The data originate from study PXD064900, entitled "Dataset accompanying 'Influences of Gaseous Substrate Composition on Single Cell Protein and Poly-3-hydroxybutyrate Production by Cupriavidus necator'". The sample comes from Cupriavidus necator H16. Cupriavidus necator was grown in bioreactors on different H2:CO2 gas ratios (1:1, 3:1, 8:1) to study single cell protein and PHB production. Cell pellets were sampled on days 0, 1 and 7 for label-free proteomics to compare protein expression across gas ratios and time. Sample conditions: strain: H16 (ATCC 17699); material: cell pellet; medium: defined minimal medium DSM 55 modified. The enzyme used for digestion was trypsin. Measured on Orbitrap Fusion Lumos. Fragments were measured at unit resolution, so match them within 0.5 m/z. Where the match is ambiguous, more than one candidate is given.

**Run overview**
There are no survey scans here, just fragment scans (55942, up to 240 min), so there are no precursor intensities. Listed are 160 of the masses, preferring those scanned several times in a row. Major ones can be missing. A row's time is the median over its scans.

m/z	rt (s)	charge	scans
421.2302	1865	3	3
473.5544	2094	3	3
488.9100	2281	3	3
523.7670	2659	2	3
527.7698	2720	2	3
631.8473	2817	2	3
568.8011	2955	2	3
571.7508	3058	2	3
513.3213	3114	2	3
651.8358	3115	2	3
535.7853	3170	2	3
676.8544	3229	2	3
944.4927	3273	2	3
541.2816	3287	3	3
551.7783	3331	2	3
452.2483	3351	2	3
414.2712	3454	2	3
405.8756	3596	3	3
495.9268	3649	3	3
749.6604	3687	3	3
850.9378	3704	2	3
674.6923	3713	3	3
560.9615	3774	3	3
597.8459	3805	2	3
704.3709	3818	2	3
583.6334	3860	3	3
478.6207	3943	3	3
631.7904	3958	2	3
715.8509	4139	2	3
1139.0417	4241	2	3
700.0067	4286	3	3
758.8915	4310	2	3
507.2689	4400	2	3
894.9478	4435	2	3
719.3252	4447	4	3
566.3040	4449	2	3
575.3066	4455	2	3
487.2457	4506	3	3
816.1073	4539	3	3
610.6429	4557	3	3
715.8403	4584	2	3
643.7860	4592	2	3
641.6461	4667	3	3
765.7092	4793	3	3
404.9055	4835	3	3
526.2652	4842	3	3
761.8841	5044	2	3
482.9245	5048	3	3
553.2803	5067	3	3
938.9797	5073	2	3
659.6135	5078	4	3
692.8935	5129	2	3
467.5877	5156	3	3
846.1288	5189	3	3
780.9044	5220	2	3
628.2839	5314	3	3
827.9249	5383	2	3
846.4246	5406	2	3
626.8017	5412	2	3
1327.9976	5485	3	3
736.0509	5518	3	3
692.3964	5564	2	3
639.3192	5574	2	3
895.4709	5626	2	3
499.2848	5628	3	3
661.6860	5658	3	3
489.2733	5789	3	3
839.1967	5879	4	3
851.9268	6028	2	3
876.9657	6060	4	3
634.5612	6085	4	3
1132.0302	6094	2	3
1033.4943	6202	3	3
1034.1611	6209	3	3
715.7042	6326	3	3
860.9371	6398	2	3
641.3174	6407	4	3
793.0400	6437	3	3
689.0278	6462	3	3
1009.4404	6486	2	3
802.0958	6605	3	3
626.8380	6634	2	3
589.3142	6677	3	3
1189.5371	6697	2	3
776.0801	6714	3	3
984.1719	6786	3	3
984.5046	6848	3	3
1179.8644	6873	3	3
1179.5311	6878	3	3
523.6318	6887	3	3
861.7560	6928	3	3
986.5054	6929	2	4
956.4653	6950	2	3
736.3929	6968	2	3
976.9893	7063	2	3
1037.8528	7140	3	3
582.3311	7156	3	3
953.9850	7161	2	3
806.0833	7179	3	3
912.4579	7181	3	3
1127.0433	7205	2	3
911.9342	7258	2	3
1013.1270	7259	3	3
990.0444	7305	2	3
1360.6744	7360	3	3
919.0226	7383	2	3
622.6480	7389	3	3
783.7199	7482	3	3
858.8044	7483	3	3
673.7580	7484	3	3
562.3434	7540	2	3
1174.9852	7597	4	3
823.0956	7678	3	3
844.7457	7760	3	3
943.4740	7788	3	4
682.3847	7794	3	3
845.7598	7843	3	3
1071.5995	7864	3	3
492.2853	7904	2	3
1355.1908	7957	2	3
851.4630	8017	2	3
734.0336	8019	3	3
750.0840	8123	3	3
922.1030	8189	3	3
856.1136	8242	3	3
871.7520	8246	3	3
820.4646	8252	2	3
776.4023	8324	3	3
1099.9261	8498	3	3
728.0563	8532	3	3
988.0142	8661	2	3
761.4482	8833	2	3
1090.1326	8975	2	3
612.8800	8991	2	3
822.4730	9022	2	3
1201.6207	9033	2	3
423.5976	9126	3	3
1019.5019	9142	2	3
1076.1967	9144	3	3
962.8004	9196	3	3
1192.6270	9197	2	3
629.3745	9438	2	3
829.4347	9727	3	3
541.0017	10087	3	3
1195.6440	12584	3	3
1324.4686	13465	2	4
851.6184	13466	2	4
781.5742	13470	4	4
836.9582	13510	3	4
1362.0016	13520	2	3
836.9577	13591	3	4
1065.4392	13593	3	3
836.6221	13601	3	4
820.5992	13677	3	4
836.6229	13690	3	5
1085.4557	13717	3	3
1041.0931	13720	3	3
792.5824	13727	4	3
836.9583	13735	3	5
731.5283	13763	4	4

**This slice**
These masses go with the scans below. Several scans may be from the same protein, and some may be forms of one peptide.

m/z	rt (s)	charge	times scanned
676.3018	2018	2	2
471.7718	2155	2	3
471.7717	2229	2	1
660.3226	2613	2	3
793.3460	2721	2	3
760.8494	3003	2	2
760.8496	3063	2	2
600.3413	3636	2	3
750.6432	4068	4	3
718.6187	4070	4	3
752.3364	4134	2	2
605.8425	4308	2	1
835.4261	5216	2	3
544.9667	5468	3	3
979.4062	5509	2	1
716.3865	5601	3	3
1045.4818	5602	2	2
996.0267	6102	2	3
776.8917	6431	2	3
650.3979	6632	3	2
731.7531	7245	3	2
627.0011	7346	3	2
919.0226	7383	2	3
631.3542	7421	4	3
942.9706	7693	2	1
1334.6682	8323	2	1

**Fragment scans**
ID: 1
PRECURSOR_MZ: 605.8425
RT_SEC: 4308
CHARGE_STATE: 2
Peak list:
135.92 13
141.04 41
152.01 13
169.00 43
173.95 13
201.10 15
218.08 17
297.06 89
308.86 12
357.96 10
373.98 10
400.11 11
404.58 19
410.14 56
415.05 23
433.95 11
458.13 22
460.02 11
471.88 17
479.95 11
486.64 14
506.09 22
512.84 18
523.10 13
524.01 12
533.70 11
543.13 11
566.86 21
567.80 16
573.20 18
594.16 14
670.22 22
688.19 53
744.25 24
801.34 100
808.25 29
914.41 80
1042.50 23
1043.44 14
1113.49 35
Best match: PAQLIDGNALAK
Assignment confidence: secure, 99%
Matched peaks: 141.04 = a2, 152.01 = b2-NH3, 169.00 = b2, 201.10 = y2-NH3, 218.08 = y2, 297.06 = b3, 410.14 = b4, 458.13 = y9 2+, 506.09 = b5-NH3, 512.84 = y10-H2O 2+, 523.10 = b5, 573.20 = y6, 670.22 = y7-H2O, 688.19 = y7, 801.34 = y8, 914.41 = y9, 1042.50 = y10, 1043.44 = y10 M+1, 1113.49 = y11

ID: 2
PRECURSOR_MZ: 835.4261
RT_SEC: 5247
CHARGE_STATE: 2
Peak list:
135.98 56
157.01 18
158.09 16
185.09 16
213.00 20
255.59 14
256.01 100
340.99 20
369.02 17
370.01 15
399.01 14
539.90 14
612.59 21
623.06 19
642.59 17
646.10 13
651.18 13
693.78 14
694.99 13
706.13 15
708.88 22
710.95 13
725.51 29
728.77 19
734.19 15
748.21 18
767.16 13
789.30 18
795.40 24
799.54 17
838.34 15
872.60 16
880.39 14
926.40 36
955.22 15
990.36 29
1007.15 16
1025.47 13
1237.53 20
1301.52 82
Best match: SPALPDVPTM[Oxidation]QEAGLK
Assignment confidence: probable, 90%
Matched peaks: 157.01 = a2, 185.09 = b2, 256.01 = b3, 369.02 = b4, 651.18 = y12 2+, 990.36 = y9, 1025.47 = b10, 1301.52 = y12

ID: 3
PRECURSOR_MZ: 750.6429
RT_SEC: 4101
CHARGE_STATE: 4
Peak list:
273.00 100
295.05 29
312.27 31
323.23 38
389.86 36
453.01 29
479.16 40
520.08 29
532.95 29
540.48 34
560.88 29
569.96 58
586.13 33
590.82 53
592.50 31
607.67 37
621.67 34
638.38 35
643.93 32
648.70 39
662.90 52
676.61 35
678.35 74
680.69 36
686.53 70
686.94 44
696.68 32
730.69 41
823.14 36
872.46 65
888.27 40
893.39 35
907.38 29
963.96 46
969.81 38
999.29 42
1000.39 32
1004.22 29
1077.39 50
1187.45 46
Best match: SNAIM[Oxidation]AGQVNANPAVTDKDGKPRPFTRK
Assignment confidence: probable, 90%
Matched peaks: 273.00 = b3, 532.95 = b5, 678.35 = b14 2+, 823.14 = y14 2+ or y23 3+, 888.27 = b9, 907.38 = y16 2+, 963.96 = y17 2+, 999.29 = y18 2+, 1187.45 = b12

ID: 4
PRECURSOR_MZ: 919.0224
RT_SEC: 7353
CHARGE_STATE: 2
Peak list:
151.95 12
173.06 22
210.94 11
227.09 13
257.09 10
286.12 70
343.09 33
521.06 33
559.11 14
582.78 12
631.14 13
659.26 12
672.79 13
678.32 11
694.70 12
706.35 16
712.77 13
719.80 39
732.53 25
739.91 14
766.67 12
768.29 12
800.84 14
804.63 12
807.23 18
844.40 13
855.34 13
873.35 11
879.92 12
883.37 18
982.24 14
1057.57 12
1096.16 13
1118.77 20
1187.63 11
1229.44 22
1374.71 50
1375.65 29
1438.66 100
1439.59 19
Best match: TALIPLVM[Oxidation]VVNNNVPAR
Assignment confidence: probable, 90%
Matched peaks: 173.06 = b2, 286.12 = b3, 343.09 = y3, 719.80 = y13 2+, 855.34 = b8, 883.37 = y8, 1438.66 = y13, 1439.59 = y13 M+1

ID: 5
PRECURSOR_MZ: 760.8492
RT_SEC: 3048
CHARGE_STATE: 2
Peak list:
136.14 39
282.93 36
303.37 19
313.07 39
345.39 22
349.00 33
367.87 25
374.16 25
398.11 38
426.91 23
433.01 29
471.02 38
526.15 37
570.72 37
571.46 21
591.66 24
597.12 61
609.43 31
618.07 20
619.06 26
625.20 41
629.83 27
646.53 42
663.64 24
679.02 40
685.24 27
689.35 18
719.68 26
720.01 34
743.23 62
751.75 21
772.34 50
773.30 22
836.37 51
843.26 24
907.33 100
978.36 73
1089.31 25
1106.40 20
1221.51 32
Best match: QGNDQAAFAM[Oxidation]PAGAR
Assignment confidence: secure, 99%
Matched peaks: 282.93 = b3-NH3, 345.39 = y7 2+, 374.16 = y4, 398.11 = b4-NH3, 471.02 = y5, 526.15 = b5-NH3, 597.12 = b6-NH3, 618.07 = y6, 685.24 = b7, 689.35 = y7, 751.75 = prec-H2O 2+, 836.37 = y8, 907.33 = y9, 978.36 = y10, 1106.40 = y11, 1221.51 = y12

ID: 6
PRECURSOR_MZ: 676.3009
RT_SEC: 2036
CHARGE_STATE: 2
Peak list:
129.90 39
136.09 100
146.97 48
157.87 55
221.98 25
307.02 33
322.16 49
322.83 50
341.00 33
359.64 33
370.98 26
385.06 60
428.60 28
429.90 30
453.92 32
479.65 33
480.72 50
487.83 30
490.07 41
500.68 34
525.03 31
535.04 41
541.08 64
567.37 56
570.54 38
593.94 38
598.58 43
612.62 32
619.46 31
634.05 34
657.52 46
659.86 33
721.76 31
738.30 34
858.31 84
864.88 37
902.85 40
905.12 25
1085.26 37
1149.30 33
Best match: no reliable match

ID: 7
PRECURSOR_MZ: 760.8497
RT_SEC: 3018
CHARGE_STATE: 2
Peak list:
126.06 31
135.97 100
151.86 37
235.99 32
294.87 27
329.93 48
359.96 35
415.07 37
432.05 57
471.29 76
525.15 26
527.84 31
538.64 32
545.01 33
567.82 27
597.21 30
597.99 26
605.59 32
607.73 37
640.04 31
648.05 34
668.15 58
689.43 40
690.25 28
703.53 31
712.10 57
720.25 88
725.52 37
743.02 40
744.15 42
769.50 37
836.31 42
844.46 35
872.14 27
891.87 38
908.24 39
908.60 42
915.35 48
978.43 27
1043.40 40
Same precursor as scan 5. The peaks in common include scan 5's y5, y7, y8 and y10.
Best match: QGNDQAAFAM[Oxidation]PAGAR
Assignment confidence: probable, 90%
Matched peaks: 415.07 = b4, 471.29 = y5, 525.15 = b5-H2O, 597.21 = b6-NH3, 689.43 = y7, 836.31 = y8, 978.43 = y10

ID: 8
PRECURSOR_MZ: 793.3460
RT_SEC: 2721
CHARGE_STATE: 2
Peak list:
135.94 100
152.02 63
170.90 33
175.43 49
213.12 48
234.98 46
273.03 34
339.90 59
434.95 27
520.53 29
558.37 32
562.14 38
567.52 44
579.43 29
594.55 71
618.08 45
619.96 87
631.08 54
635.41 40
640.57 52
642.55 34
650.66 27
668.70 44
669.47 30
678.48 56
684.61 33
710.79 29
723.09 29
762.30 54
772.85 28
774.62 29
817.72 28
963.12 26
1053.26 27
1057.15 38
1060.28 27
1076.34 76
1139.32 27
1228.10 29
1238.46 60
Best match: SM[Oxidation]LVDM[Oxidation]DEQGTATR
Assignment confidence: favoured, 65%
Matched peaks: 234.98 = b2, 562.14 = b5, 619.96 = y11 2+, 762.30 = y7, 1053.26 = a9, 1139.32 = y10, 1238.46 = y11

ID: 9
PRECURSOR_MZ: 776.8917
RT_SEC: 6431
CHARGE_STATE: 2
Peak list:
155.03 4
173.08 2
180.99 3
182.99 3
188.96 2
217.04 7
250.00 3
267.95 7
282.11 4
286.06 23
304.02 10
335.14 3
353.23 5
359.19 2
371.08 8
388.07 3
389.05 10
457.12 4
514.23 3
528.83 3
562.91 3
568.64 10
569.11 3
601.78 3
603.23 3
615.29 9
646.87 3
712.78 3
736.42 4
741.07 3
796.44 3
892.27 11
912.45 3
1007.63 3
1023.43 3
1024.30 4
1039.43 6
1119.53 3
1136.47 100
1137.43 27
Best match: ESSIPFNYNLGGVR
Assignment confidence: secure, 99%
Matched peaks: 188.96 = a2, 217.04 = b2, 286.06 = b3-H2O, 304.02 = b3, 371.08 = y4-NH3, 388.07 = y4, 389.05 = a4, 514.23 = b5, 568.64 = y10 2+, 615.29 = y6, 892.27 = y8, 1039.43 = y9, 1119.53 = y10-NH3, 1136.47 = y10, 1137.43 = y10 M+1

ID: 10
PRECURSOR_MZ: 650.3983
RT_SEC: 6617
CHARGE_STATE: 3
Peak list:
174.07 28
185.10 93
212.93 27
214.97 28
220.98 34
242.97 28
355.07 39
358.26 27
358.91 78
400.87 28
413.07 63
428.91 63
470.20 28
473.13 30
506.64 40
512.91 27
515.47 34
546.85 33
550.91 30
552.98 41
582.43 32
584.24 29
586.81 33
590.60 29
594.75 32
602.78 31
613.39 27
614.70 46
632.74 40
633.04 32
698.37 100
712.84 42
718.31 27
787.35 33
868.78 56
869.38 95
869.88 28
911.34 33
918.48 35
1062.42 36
Best match: IVEAIKDQLKLPNLQVK
Assignment confidence: probable, 90%
Matched peaks: 185.10 = a2, 212.93 = b2, 413.07 = b4, 470.20 = y8 2+ or y4-NH3, 584.24 = y5-NH3, 590.60 = y10 2+, 698.37 = y6, 712.84 = y12 2+, 869.38 = y15 2+, 918.48 = y16 2+

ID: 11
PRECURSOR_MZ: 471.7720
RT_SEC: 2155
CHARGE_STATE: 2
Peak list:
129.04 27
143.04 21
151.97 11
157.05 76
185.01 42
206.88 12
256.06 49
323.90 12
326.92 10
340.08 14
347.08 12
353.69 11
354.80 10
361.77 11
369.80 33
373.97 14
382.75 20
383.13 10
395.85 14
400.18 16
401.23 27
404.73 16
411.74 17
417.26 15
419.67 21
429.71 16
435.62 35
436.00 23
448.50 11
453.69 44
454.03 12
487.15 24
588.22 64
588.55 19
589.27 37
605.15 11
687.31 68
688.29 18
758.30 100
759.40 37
Best match: ALAVTSPQR
Assignment confidence: secure, 99%
Matched peaks: 157.05 = a2 or y1-H2O, 185.01 = b2, 256.06 = b3, 383.13 = y3-NH3, 400.18 = y3, 487.15 = y4, 588.22 = y5, 687.31 = y6, 688.29 = y6 M+1, 758.30 = y7, 759.40 = y7 M+1

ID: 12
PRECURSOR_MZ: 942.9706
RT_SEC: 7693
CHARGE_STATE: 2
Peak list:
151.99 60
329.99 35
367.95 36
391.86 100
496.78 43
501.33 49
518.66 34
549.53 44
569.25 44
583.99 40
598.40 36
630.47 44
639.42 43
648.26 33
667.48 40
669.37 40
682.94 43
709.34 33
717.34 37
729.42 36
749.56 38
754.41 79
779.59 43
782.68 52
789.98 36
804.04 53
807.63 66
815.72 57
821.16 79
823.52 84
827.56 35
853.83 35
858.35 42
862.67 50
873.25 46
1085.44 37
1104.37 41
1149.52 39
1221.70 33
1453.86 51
Best match: GFEVVGFYGM[Oxidation]LAPAGTPR
Assignment confidence: probable, 90%
Matched peaks: 501.33 = y5, 598.40 = y6, 669.37 = y7, 782.68 = y8, 1149.52 = y11

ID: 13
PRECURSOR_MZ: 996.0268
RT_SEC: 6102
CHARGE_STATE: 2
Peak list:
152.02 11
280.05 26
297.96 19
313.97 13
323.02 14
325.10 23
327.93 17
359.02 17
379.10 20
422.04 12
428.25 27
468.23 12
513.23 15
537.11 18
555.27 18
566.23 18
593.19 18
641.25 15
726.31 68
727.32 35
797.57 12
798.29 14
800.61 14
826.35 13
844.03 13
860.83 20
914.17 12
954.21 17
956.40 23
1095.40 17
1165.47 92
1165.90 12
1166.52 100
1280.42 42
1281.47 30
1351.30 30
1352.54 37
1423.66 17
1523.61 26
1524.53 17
Best match: AVTPVTAADPLNDPNSPLAK
Assignment confidence: probable, 90%
Matched peaks: 313.97 = y3-NH3, 428.25 = y4, 468.23 = b5, 726.31 = y7, 727.32 = y7 M+1, 798.29 = a9, 826.35 = b9, 860.83 = y17 2+, 1165.47 = y11, 1280.42 = y12, 1281.47 = y12 M+1, 1351.30 = y13, 1523.61 = y15, 1524.53 = y15 M+1

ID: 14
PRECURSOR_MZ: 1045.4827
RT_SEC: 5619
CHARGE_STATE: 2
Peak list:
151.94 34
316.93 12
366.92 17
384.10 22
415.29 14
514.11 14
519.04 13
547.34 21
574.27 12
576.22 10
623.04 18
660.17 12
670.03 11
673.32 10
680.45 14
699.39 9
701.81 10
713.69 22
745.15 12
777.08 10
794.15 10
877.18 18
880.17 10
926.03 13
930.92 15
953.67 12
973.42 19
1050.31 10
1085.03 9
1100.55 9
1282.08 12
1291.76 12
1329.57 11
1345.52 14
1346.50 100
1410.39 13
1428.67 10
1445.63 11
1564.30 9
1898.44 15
Best match: [Gln->pyro-Glu]-QSQGYVVPEAFTHGSSEQR
Assignment confidence: uncertain, 60%
Matched peaks: 366.92 = b4-NH3, 384.10 = b4, 519.04 = y4, 547.34 = b5, 673.32 = y12 2+, 745.15 = b7, 1345.52 = y12

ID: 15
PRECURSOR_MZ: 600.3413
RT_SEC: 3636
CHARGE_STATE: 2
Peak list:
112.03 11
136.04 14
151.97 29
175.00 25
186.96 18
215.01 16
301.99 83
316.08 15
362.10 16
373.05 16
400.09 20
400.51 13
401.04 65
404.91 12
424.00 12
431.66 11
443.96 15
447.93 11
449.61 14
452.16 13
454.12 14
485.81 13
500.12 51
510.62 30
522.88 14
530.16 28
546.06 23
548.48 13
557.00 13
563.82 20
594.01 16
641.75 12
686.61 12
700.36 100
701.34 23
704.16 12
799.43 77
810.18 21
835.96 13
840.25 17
Best match: DADVVVAAVGKR
Assignment confidence: secure, 99%
Matched peaks: 175.00 = y1, 186.96 = b2, 301.99 = b3, 373.05 = a4, 401.04 = b4, 500.12 = b5, 530.16 = y5, 700.36 = y7, 701.34 = y7 M+1, 799.43 = y8, 840.25 = b9

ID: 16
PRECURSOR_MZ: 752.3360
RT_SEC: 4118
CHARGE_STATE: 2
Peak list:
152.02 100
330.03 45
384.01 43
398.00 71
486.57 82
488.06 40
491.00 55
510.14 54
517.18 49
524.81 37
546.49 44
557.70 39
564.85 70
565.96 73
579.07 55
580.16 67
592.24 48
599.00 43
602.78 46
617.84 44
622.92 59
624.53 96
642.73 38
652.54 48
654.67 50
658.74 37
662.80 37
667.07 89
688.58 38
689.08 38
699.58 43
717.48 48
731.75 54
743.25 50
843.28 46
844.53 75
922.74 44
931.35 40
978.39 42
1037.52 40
Best match: [Gln->pyro-Glu]-QGNDQAAFAM[Oxidation]PAGAR
Assignment confidence: probable, 90%
Matched peaks: 152.02 = b2-NH3, 398.00 = b4, 580.16 = b6-NH3, 743.25 = prec-H2O 2+, 978.39 = y10

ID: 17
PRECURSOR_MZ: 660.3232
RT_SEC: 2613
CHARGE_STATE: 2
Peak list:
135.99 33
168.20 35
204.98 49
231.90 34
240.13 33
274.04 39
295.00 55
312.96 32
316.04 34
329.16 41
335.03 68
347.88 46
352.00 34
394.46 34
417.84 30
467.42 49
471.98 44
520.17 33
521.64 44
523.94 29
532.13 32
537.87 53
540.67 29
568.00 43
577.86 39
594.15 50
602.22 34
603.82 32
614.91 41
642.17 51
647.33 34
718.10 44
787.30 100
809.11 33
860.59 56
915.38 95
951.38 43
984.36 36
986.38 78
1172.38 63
Best match: M[Oxidation]GEAQANQLSVR
Assignment confidence: secure, 99%
Matched peaks: 204.98 = b2, 274.04 = y2, 316.04 = b3-H2O, 602.22 = y5, 718.10 = b7, 787.30 = y7, 915.38 = y8, 986.38 = y9, 1172.38 = y11

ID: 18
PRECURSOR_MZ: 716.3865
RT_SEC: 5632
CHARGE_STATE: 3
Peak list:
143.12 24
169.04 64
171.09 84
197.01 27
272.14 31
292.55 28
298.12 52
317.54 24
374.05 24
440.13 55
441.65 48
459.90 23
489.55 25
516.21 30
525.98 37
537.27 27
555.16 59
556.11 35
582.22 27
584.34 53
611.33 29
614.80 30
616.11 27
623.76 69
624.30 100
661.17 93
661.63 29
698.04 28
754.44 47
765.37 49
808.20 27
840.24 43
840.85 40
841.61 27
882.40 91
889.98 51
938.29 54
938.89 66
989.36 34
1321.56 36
Relative to scan 13, the neutral mass is about 156.10 Da heavier. Moved by the same mass, divided by the ion's charge: that scan's y4 to 584.34 (y5 here), y7 to 882.40 (y8 here), y11 to 1321.56 (y12 here), y17 2+ to 938.89 (y18 2+ here).
Best match: AVTPVTAADPLNDPNSPLAKR
Assignment confidence: secure, 99%
Matched peaks: 143.12 = a2, 171.09 = b2, 272.14 = b3, 292.55 = y5 2+, 374.05 = y3, 441.65 = y8 2+ or y12 3+, 584.34 = y5, 624.30 = b13-H2O 2+, 661.17 = y12 2+, 754.44 = y14 2+, 840.24 = y16 2+, 882.40 = y8, 889.98 = y17 2+, 938.89 = y18 2+, 989.36 = y19 2+, 1321.56 = y12

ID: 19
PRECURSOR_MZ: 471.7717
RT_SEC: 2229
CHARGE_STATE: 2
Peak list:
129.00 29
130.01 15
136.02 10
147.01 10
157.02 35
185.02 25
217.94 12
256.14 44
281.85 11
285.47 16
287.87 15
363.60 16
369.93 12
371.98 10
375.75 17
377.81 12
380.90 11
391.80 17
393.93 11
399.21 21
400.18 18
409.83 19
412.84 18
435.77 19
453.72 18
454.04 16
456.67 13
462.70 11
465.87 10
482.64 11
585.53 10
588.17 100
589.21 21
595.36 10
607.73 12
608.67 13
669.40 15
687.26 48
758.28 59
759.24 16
The same precursor as scan 11. Shared peaks include that scan's b2, b3, y3, y5, y6 and y7.
Best match: ALAVTSPQR
Assignment confidence: secure, 99%
Matched peaks: 157.02 = a2 or y1-H2O, 185.02 = b2, 256.14 = b3, 400.18 = y3, 462.70 = prec-H2O 2+, 588.17 = y5, 589.21 = y5 M+1, 687.26 = y6, 758.28 = y7, 759.24 = y7 M+1

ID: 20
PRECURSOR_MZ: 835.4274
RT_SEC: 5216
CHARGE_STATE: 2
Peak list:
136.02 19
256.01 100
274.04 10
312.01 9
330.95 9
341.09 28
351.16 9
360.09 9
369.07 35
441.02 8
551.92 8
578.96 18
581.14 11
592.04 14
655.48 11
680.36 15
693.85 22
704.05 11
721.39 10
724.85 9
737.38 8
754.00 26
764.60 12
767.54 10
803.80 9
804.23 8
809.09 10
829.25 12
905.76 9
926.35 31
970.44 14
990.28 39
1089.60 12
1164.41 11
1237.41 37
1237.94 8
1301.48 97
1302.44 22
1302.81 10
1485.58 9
Same precursor as scan 2. Recurring here: scan 2's b3, b4, y9 and y12.
Best match: SPALPDVPTM[Oxidation]QEAGLK
Assignment confidence: probable, 90%
Matched peaks: 256.01 = b3, 341.09 = a4, 351.16 = b4-H2O, 369.07 = b4, 581.14 = b6, 680.36 = b7, 990.28 = y9, 1089.60 = y10, 1301.48 = y12, 1302.44 = y12 M+1, 1485.58 = y14

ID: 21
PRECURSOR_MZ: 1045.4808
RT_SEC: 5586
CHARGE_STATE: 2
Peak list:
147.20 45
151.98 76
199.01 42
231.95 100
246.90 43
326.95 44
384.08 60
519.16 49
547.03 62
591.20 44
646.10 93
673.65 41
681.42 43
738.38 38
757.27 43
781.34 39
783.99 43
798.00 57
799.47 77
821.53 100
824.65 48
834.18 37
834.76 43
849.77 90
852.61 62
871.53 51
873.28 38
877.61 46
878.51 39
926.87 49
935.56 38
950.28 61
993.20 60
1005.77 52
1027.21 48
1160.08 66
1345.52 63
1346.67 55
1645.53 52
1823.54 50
Best match: [Gln->pyro-Glu]-QSQGYVVPEAFTHGSSEQR
Assignment confidence: probable, 90%
Matched peaks: 199.01 = b2, 326.95 = b3, 384.08 = b4, 519.16 = y4, 547.03 = b5, 646.10 = b6, 1345.52 = y12, 1346.67 = y12 M+1

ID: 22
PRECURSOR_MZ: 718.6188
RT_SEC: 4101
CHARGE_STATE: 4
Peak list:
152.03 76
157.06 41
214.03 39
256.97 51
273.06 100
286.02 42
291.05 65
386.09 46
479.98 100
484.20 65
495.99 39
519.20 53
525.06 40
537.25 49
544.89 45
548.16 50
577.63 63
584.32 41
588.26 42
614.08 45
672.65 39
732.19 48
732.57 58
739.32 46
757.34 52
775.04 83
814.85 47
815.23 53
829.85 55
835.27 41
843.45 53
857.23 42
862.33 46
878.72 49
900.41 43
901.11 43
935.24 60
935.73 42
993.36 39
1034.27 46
Compared with scan 3, this peptide measures about 128.10 Da lighter. The peaks in common include scan 3's b3. Moved by the same mass, divided by the ion's charge: that scan's y16 2+ to 843.45 (y15 2+ here), y18 2+ to 935.73 (y17 2+ here).
Best match: SNAIM[Oxidation]AGQVNANPAVTDKDGKPRPFTR
Assignment confidence: probable, 90%
Matched peaks: 273.06 = b3, 386.09 = b4, 843.45 = y15 2+, 900.41 = y16 2+ or b18 2+, 935.73 = y17 2+

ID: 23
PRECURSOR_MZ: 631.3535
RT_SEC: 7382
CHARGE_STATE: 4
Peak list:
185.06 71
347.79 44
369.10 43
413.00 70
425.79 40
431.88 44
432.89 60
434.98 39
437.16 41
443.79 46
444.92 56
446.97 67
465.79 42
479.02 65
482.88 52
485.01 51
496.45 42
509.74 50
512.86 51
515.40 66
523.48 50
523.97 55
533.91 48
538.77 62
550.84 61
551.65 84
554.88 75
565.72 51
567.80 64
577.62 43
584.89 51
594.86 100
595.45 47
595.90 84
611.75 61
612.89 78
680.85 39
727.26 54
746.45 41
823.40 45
Best match: no reliable match

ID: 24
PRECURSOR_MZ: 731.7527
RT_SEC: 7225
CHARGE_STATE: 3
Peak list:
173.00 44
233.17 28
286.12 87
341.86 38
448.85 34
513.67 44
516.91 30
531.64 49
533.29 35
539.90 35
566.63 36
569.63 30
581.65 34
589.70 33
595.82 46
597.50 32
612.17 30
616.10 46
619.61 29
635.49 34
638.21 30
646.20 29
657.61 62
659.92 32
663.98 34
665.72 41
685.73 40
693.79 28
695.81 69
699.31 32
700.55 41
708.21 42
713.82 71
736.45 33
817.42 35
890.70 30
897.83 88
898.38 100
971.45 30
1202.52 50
Compared with scan 4, the neutral mass is about 356.21 Da heavier. Shared peaks include that scan's b2 and b3. Moved by the same mass, divided by the ion's charge: that scan's y3 to 699.31 (y6 here), y13 2+ to 898.38 (y16 2+ here).
Best match: TALIPLVM[Oxidation]VVNNNVPARDLK
Assignment confidence: uncertain, 55%
Matched peaks: 173.00 = b2, 286.12 = b3, 566.63 = y15 3+, 699.31 = y6, 708.21 = b7, 898.38 = y16 2+

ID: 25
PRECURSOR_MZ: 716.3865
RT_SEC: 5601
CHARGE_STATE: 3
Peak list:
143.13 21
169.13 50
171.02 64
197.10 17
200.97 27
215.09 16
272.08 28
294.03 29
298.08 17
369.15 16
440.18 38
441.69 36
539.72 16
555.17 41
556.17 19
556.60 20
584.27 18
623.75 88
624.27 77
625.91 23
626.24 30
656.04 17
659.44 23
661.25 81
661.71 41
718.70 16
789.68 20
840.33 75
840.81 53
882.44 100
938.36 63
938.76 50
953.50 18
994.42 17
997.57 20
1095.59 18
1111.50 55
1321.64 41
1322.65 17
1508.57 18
Same precursor as scan 18. Shared peaks include that scan's b2, b3, y5, y8, y12, y12 2+ and y16 2+.
Best match: AVTPVTAADPLNDPNSPLAKR
Assignment confidence: secure, 99%
Matched peaks: 143.13 = a2, 171.02 = b2, 272.08 = b3, 369.15 = b4, 440.18 = a5, 556.60 = y10 2+, 584.27 = y5, 624.27 = b13-H2O 2+, 626.24 = y18 3+, 661.25 = y12 2+, 718.70 = y13 2+, 789.68 = y15 2+, 840.33 = y16 2+, 882.44 = y8, 938.36 = y18 2+, 997.57 = y9, 1111.50 = y10, 1321.64 = y12, 1322.65 = y12 M+1

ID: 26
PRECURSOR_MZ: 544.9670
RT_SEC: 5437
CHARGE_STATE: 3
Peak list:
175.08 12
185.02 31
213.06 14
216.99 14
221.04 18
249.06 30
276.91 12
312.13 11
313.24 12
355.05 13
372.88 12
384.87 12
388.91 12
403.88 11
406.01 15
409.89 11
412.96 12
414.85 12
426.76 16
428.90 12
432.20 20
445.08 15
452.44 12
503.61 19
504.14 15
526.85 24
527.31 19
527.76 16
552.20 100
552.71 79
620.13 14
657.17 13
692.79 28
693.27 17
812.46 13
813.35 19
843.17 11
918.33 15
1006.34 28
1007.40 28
Best match: LVVAFPPGGPVDTHAR
Assignment confidence: probable, 90%
Matched peaks: 175.08 = y1, 185.02 = a2, 213.06 = b2, 312.13 = b3, 426.76 = y8 2+, 503.61 = y10 2+, 552.20 = y11 2+, 1006.34 = y10

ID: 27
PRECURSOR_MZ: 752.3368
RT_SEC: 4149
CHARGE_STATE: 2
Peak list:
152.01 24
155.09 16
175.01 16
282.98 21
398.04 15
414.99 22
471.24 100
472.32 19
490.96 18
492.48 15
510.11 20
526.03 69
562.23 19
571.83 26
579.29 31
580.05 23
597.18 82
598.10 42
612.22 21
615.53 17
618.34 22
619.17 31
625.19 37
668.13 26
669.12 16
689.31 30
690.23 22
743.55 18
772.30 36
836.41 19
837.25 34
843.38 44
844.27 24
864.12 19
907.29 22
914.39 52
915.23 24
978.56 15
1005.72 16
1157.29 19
Against scan 5, the neutral mass is about 17.02 Da lighter. The peaks in common include scan 5's y5, y6, y7, y8, y9 and y10. Shifted by that mass: scan 5's b7 to 668.13.
Best match: [Gln->pyro-Glu]-QGNDQAAFAM[Oxidation]PAGAR
Assignment confidence: secure, 99%
Matched peaks: 152.01 = b2-NH3, 175.01 = y1, 282.98 = b3, 398.04 = b4, 471.24 = y5, 472.32 = y5 M+1, 526.03 = b5, 579.29 = b6-H2O, 597.18 = b6, 598.10 = b6 M+1, 618.34 = y6, 668.13 = b7, 689.31 = y7, 743.55 = prec-H2O 2+, 836.41 = y8, 907.29 = y9, 978.56 = y10

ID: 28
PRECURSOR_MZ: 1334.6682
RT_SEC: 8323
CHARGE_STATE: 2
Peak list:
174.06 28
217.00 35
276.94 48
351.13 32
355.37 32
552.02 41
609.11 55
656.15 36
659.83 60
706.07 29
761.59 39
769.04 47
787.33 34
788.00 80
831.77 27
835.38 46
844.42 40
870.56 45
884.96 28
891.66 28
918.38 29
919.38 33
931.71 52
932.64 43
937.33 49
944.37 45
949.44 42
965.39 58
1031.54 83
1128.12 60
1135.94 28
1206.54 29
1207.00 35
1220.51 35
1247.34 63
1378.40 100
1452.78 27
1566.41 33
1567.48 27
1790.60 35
Best match: SAPDGYTLLLANTGQM[Oxidation]AINNSLYPK
Assignment confidence: probable, 90%
Matched peaks: 787.33 = b8-H2O, 835.38 = y7, 918.38 = b9, 1031.54 = b10, 1207.00 = y22 2+, 1452.78 = y13, 1566.41 = y14, 1567.48 = y14 M+1

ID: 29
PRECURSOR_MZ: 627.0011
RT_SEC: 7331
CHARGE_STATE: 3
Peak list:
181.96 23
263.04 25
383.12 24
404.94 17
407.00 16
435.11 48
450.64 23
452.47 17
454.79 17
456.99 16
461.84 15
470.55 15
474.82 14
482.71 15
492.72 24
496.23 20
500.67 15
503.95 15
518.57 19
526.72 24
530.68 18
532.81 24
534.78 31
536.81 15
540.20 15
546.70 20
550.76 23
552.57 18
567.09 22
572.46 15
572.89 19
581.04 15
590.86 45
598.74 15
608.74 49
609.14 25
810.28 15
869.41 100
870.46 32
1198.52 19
Best match: DM[Oxidation]AAYIESLPGDLVLKK
Assignment confidence: probable, 90%
Matched peaks: 263.04 = b2, 404.94 = b4, 435.11 = y8 2+, 482.71 = y9-H2O 2+, 590.86 = y11-H2O 2+, 810.28 = b7, 869.41 = y8, 870.46 = y8 M+1, 1198.52 = y11

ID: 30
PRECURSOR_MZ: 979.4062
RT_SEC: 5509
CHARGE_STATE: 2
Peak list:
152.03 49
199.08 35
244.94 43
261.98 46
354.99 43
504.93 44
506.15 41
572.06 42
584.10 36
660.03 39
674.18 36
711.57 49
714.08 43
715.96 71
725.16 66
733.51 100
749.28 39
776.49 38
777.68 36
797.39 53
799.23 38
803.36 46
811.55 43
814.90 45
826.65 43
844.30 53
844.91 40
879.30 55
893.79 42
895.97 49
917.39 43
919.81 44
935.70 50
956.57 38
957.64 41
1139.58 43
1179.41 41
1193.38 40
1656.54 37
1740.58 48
Best match: unknown

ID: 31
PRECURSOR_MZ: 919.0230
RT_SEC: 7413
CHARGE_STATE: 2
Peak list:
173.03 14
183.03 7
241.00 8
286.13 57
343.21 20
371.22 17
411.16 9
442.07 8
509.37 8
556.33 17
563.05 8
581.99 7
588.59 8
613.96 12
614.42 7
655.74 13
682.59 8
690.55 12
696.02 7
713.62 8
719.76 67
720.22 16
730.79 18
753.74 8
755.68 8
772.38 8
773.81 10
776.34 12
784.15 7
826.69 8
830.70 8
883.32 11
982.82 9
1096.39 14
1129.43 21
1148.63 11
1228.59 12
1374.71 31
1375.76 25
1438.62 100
The same precursor as scan 4. Recurring here: that scan's b2, b3, y3, y8, y13 and y13 2+.
Best match: TALIPLVM[Oxidation]VVNNNVPAR
Assignment confidence: secure, 99%
Matched peaks: 173.03 = b2, 286.13 = b3, 343.21 = y3, 371.22 = a4, 442.07 = y4, 556.33 = y5, 690.55 = b7-H2O, 719.76 = y13 2+, 776.34 = y14 2+, 784.15 = y7, 883.32 = y8, 1129.43 = y10, 1228.59 = y11, 1438.62 = y13

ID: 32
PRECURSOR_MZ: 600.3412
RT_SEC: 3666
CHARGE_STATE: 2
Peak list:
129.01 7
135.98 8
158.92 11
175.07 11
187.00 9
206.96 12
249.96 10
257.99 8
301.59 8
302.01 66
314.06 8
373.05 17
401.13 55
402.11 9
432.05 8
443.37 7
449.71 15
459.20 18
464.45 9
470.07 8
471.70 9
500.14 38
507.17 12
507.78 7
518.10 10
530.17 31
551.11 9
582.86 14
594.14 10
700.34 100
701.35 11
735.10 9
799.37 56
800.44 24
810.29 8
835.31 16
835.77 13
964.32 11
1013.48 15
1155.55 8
Same precursor as scan 15. The peaks in common include scan 15's b2, b3, b4, b5, y1, y5, y7 and y8.
Best match: DADVVVAAVGKR
Assignment confidence: secure, 99%
Matched peaks: 158.92 = a2, 175.07 = y1, 187.00 = b2, 301.59 = y6 2+, 302.01 = b3, 373.05 = a4, 401.13 = b4, 402.11 = b4 M+1, 449.71 = y9 2+, 459.20 = y4, 500.14 = b5, 507.17 = y10 2+, 530.17 = y5, 700.34 = y7, 701.35 = y7 M+1, 799.37 = y8, 800.44 = y8 M+1, 1013.48 = y10

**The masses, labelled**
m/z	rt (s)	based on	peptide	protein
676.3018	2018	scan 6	unassigned	-
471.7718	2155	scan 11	ALAVTSPQR	Probable extra-cytoplasmic solute receptor (Q0K361)
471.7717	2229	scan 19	ALAVTSPQR	Probable extra-cytoplasmic solute receptor (Q0K361)
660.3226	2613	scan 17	M[Oxidation]GEAQANQLSVR	Metalloprotease (Q0K5R0)
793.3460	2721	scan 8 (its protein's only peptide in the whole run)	SM[Oxidation]LVDM[Oxidation]DEQGTATR (uncertain)	parA3, if the peptide is right (rests on one peptide)
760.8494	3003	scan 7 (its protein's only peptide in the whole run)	QGNDQAAFAM[Oxidation]PAGAR	hypE (rests on one peptide)
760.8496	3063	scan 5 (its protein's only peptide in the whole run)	QGNDQAAFAM[Oxidation]PAGAR	hypE (rests on one peptide)
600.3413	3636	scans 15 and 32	DADVVVAAVGKR	folD
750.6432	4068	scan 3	SNAIM[Oxidation]AGQVNANPAVTDKDGKPRPFTRK	C-type cytochrome (Q0KCK9)
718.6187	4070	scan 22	SNAIM[Oxidation]AGQVNANPAVTDKDGKPRPFTR	C-type cytochrome (Q0KCK9)
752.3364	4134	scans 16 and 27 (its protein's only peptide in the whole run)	[Gln->pyro-Glu]-QGNDQAAFAM[Oxidation]PAGAR	hypE (rests on one peptide)
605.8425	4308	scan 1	PAQLIDGNALAK	folD
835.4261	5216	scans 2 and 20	SPALPDVPTM[Oxidation]QEAGLK	Probable extra-cytoplasmic solute receptor (Q0K361)
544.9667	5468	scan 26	LVVAFPPGGPVDTHAR	Probable extra-cytoplasmic solute receptor (Q0K361)
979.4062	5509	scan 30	unassigned	-
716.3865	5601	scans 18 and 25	AVTPVTAADPLNDPNSPLAKR	opcL
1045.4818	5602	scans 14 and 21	[Gln->pyro-Glu]-QSQGYVVPEAFTHGSSEQR	Metalloprotease (Q0K5R0)
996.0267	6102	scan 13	AVTPVTAADPLNDPNSPLAK	opcL
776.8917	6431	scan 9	ESSIPFNYNLGGVR	ABC-type transporter, periplasmic component: PAAT family (Q0KEE9)
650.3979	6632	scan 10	IVEAIKDQLKLPNLQVK	ABC-type transporter, periplasmic component: PAAT family (Q0KEE9)
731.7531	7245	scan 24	TALIPLVM[Oxidation]VVNNNVPARDLK (uncertain)	Probable extra-cytoplasmic solute receptor (Q0K361), if the peptide is right
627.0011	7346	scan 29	DM[Oxidation]AAYIESLPGDLVLKK	C-type cytochrome (Q0KCK9)
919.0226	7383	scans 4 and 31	TALIPLVM[Oxidation]VVNNNVPAR	Probable extra-cytoplasmic solute receptor (Q0K361)
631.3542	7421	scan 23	unassigned	-
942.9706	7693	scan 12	GFEVVGFYGM[Oxidation]LAPAGTPR	Probable extra-cytoplasmic solute receptor (Q0K361)
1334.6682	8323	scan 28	SAPDGYTLLLANTGQM[Oxidation]AINNSLYPK	Probable extra-cytoplasmic solute receptor (Q0K361)

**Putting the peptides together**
- Scans 1, 15 and 32: 2 peptides of Bifunctional protein FolD (folD, Q0KBW5). These scans cover residues 2-13 and 201-212 of its 283 residues.
- Scans 2, 4, 11, 12, 19, 20, 26, 28 and 31: 6 peptides of Probable extra-cytoplasmic solute receptor (H16_B0766, Q0K361). These scans cover residues 45-60, 94-118, 133-149 and 232-274 of its 335 residues. Scan 24 may belong here too.
- Scans 3, 22 and 29: 3 peptides of C-type cytochrome (H16_A1121, Q0KCK9). These scans cover residues 85-112 and 116-132 of its 132 residues.
- Scans 9 and 10: 2 peptides of ABC-type transporter, periplasmic component: PAAT family (H16_A0472, Q0KEE9). These scans cover residues 45-58 and 70-86 of its 299 residues.
- Scans 13, 18 and 25: 2 peptides of Peptidoglycan-associated lipoprotein (opcL, Q0K7W6). These scans cover residues 44-64 of its 168 residues.
- Scans 17 and 21: 2 peptides of Metalloprotease (H16_A3603, Q0K5R0). These scans cover residues 189-200 and 247-265 of its 289 residues. Scan 14 may belong here too.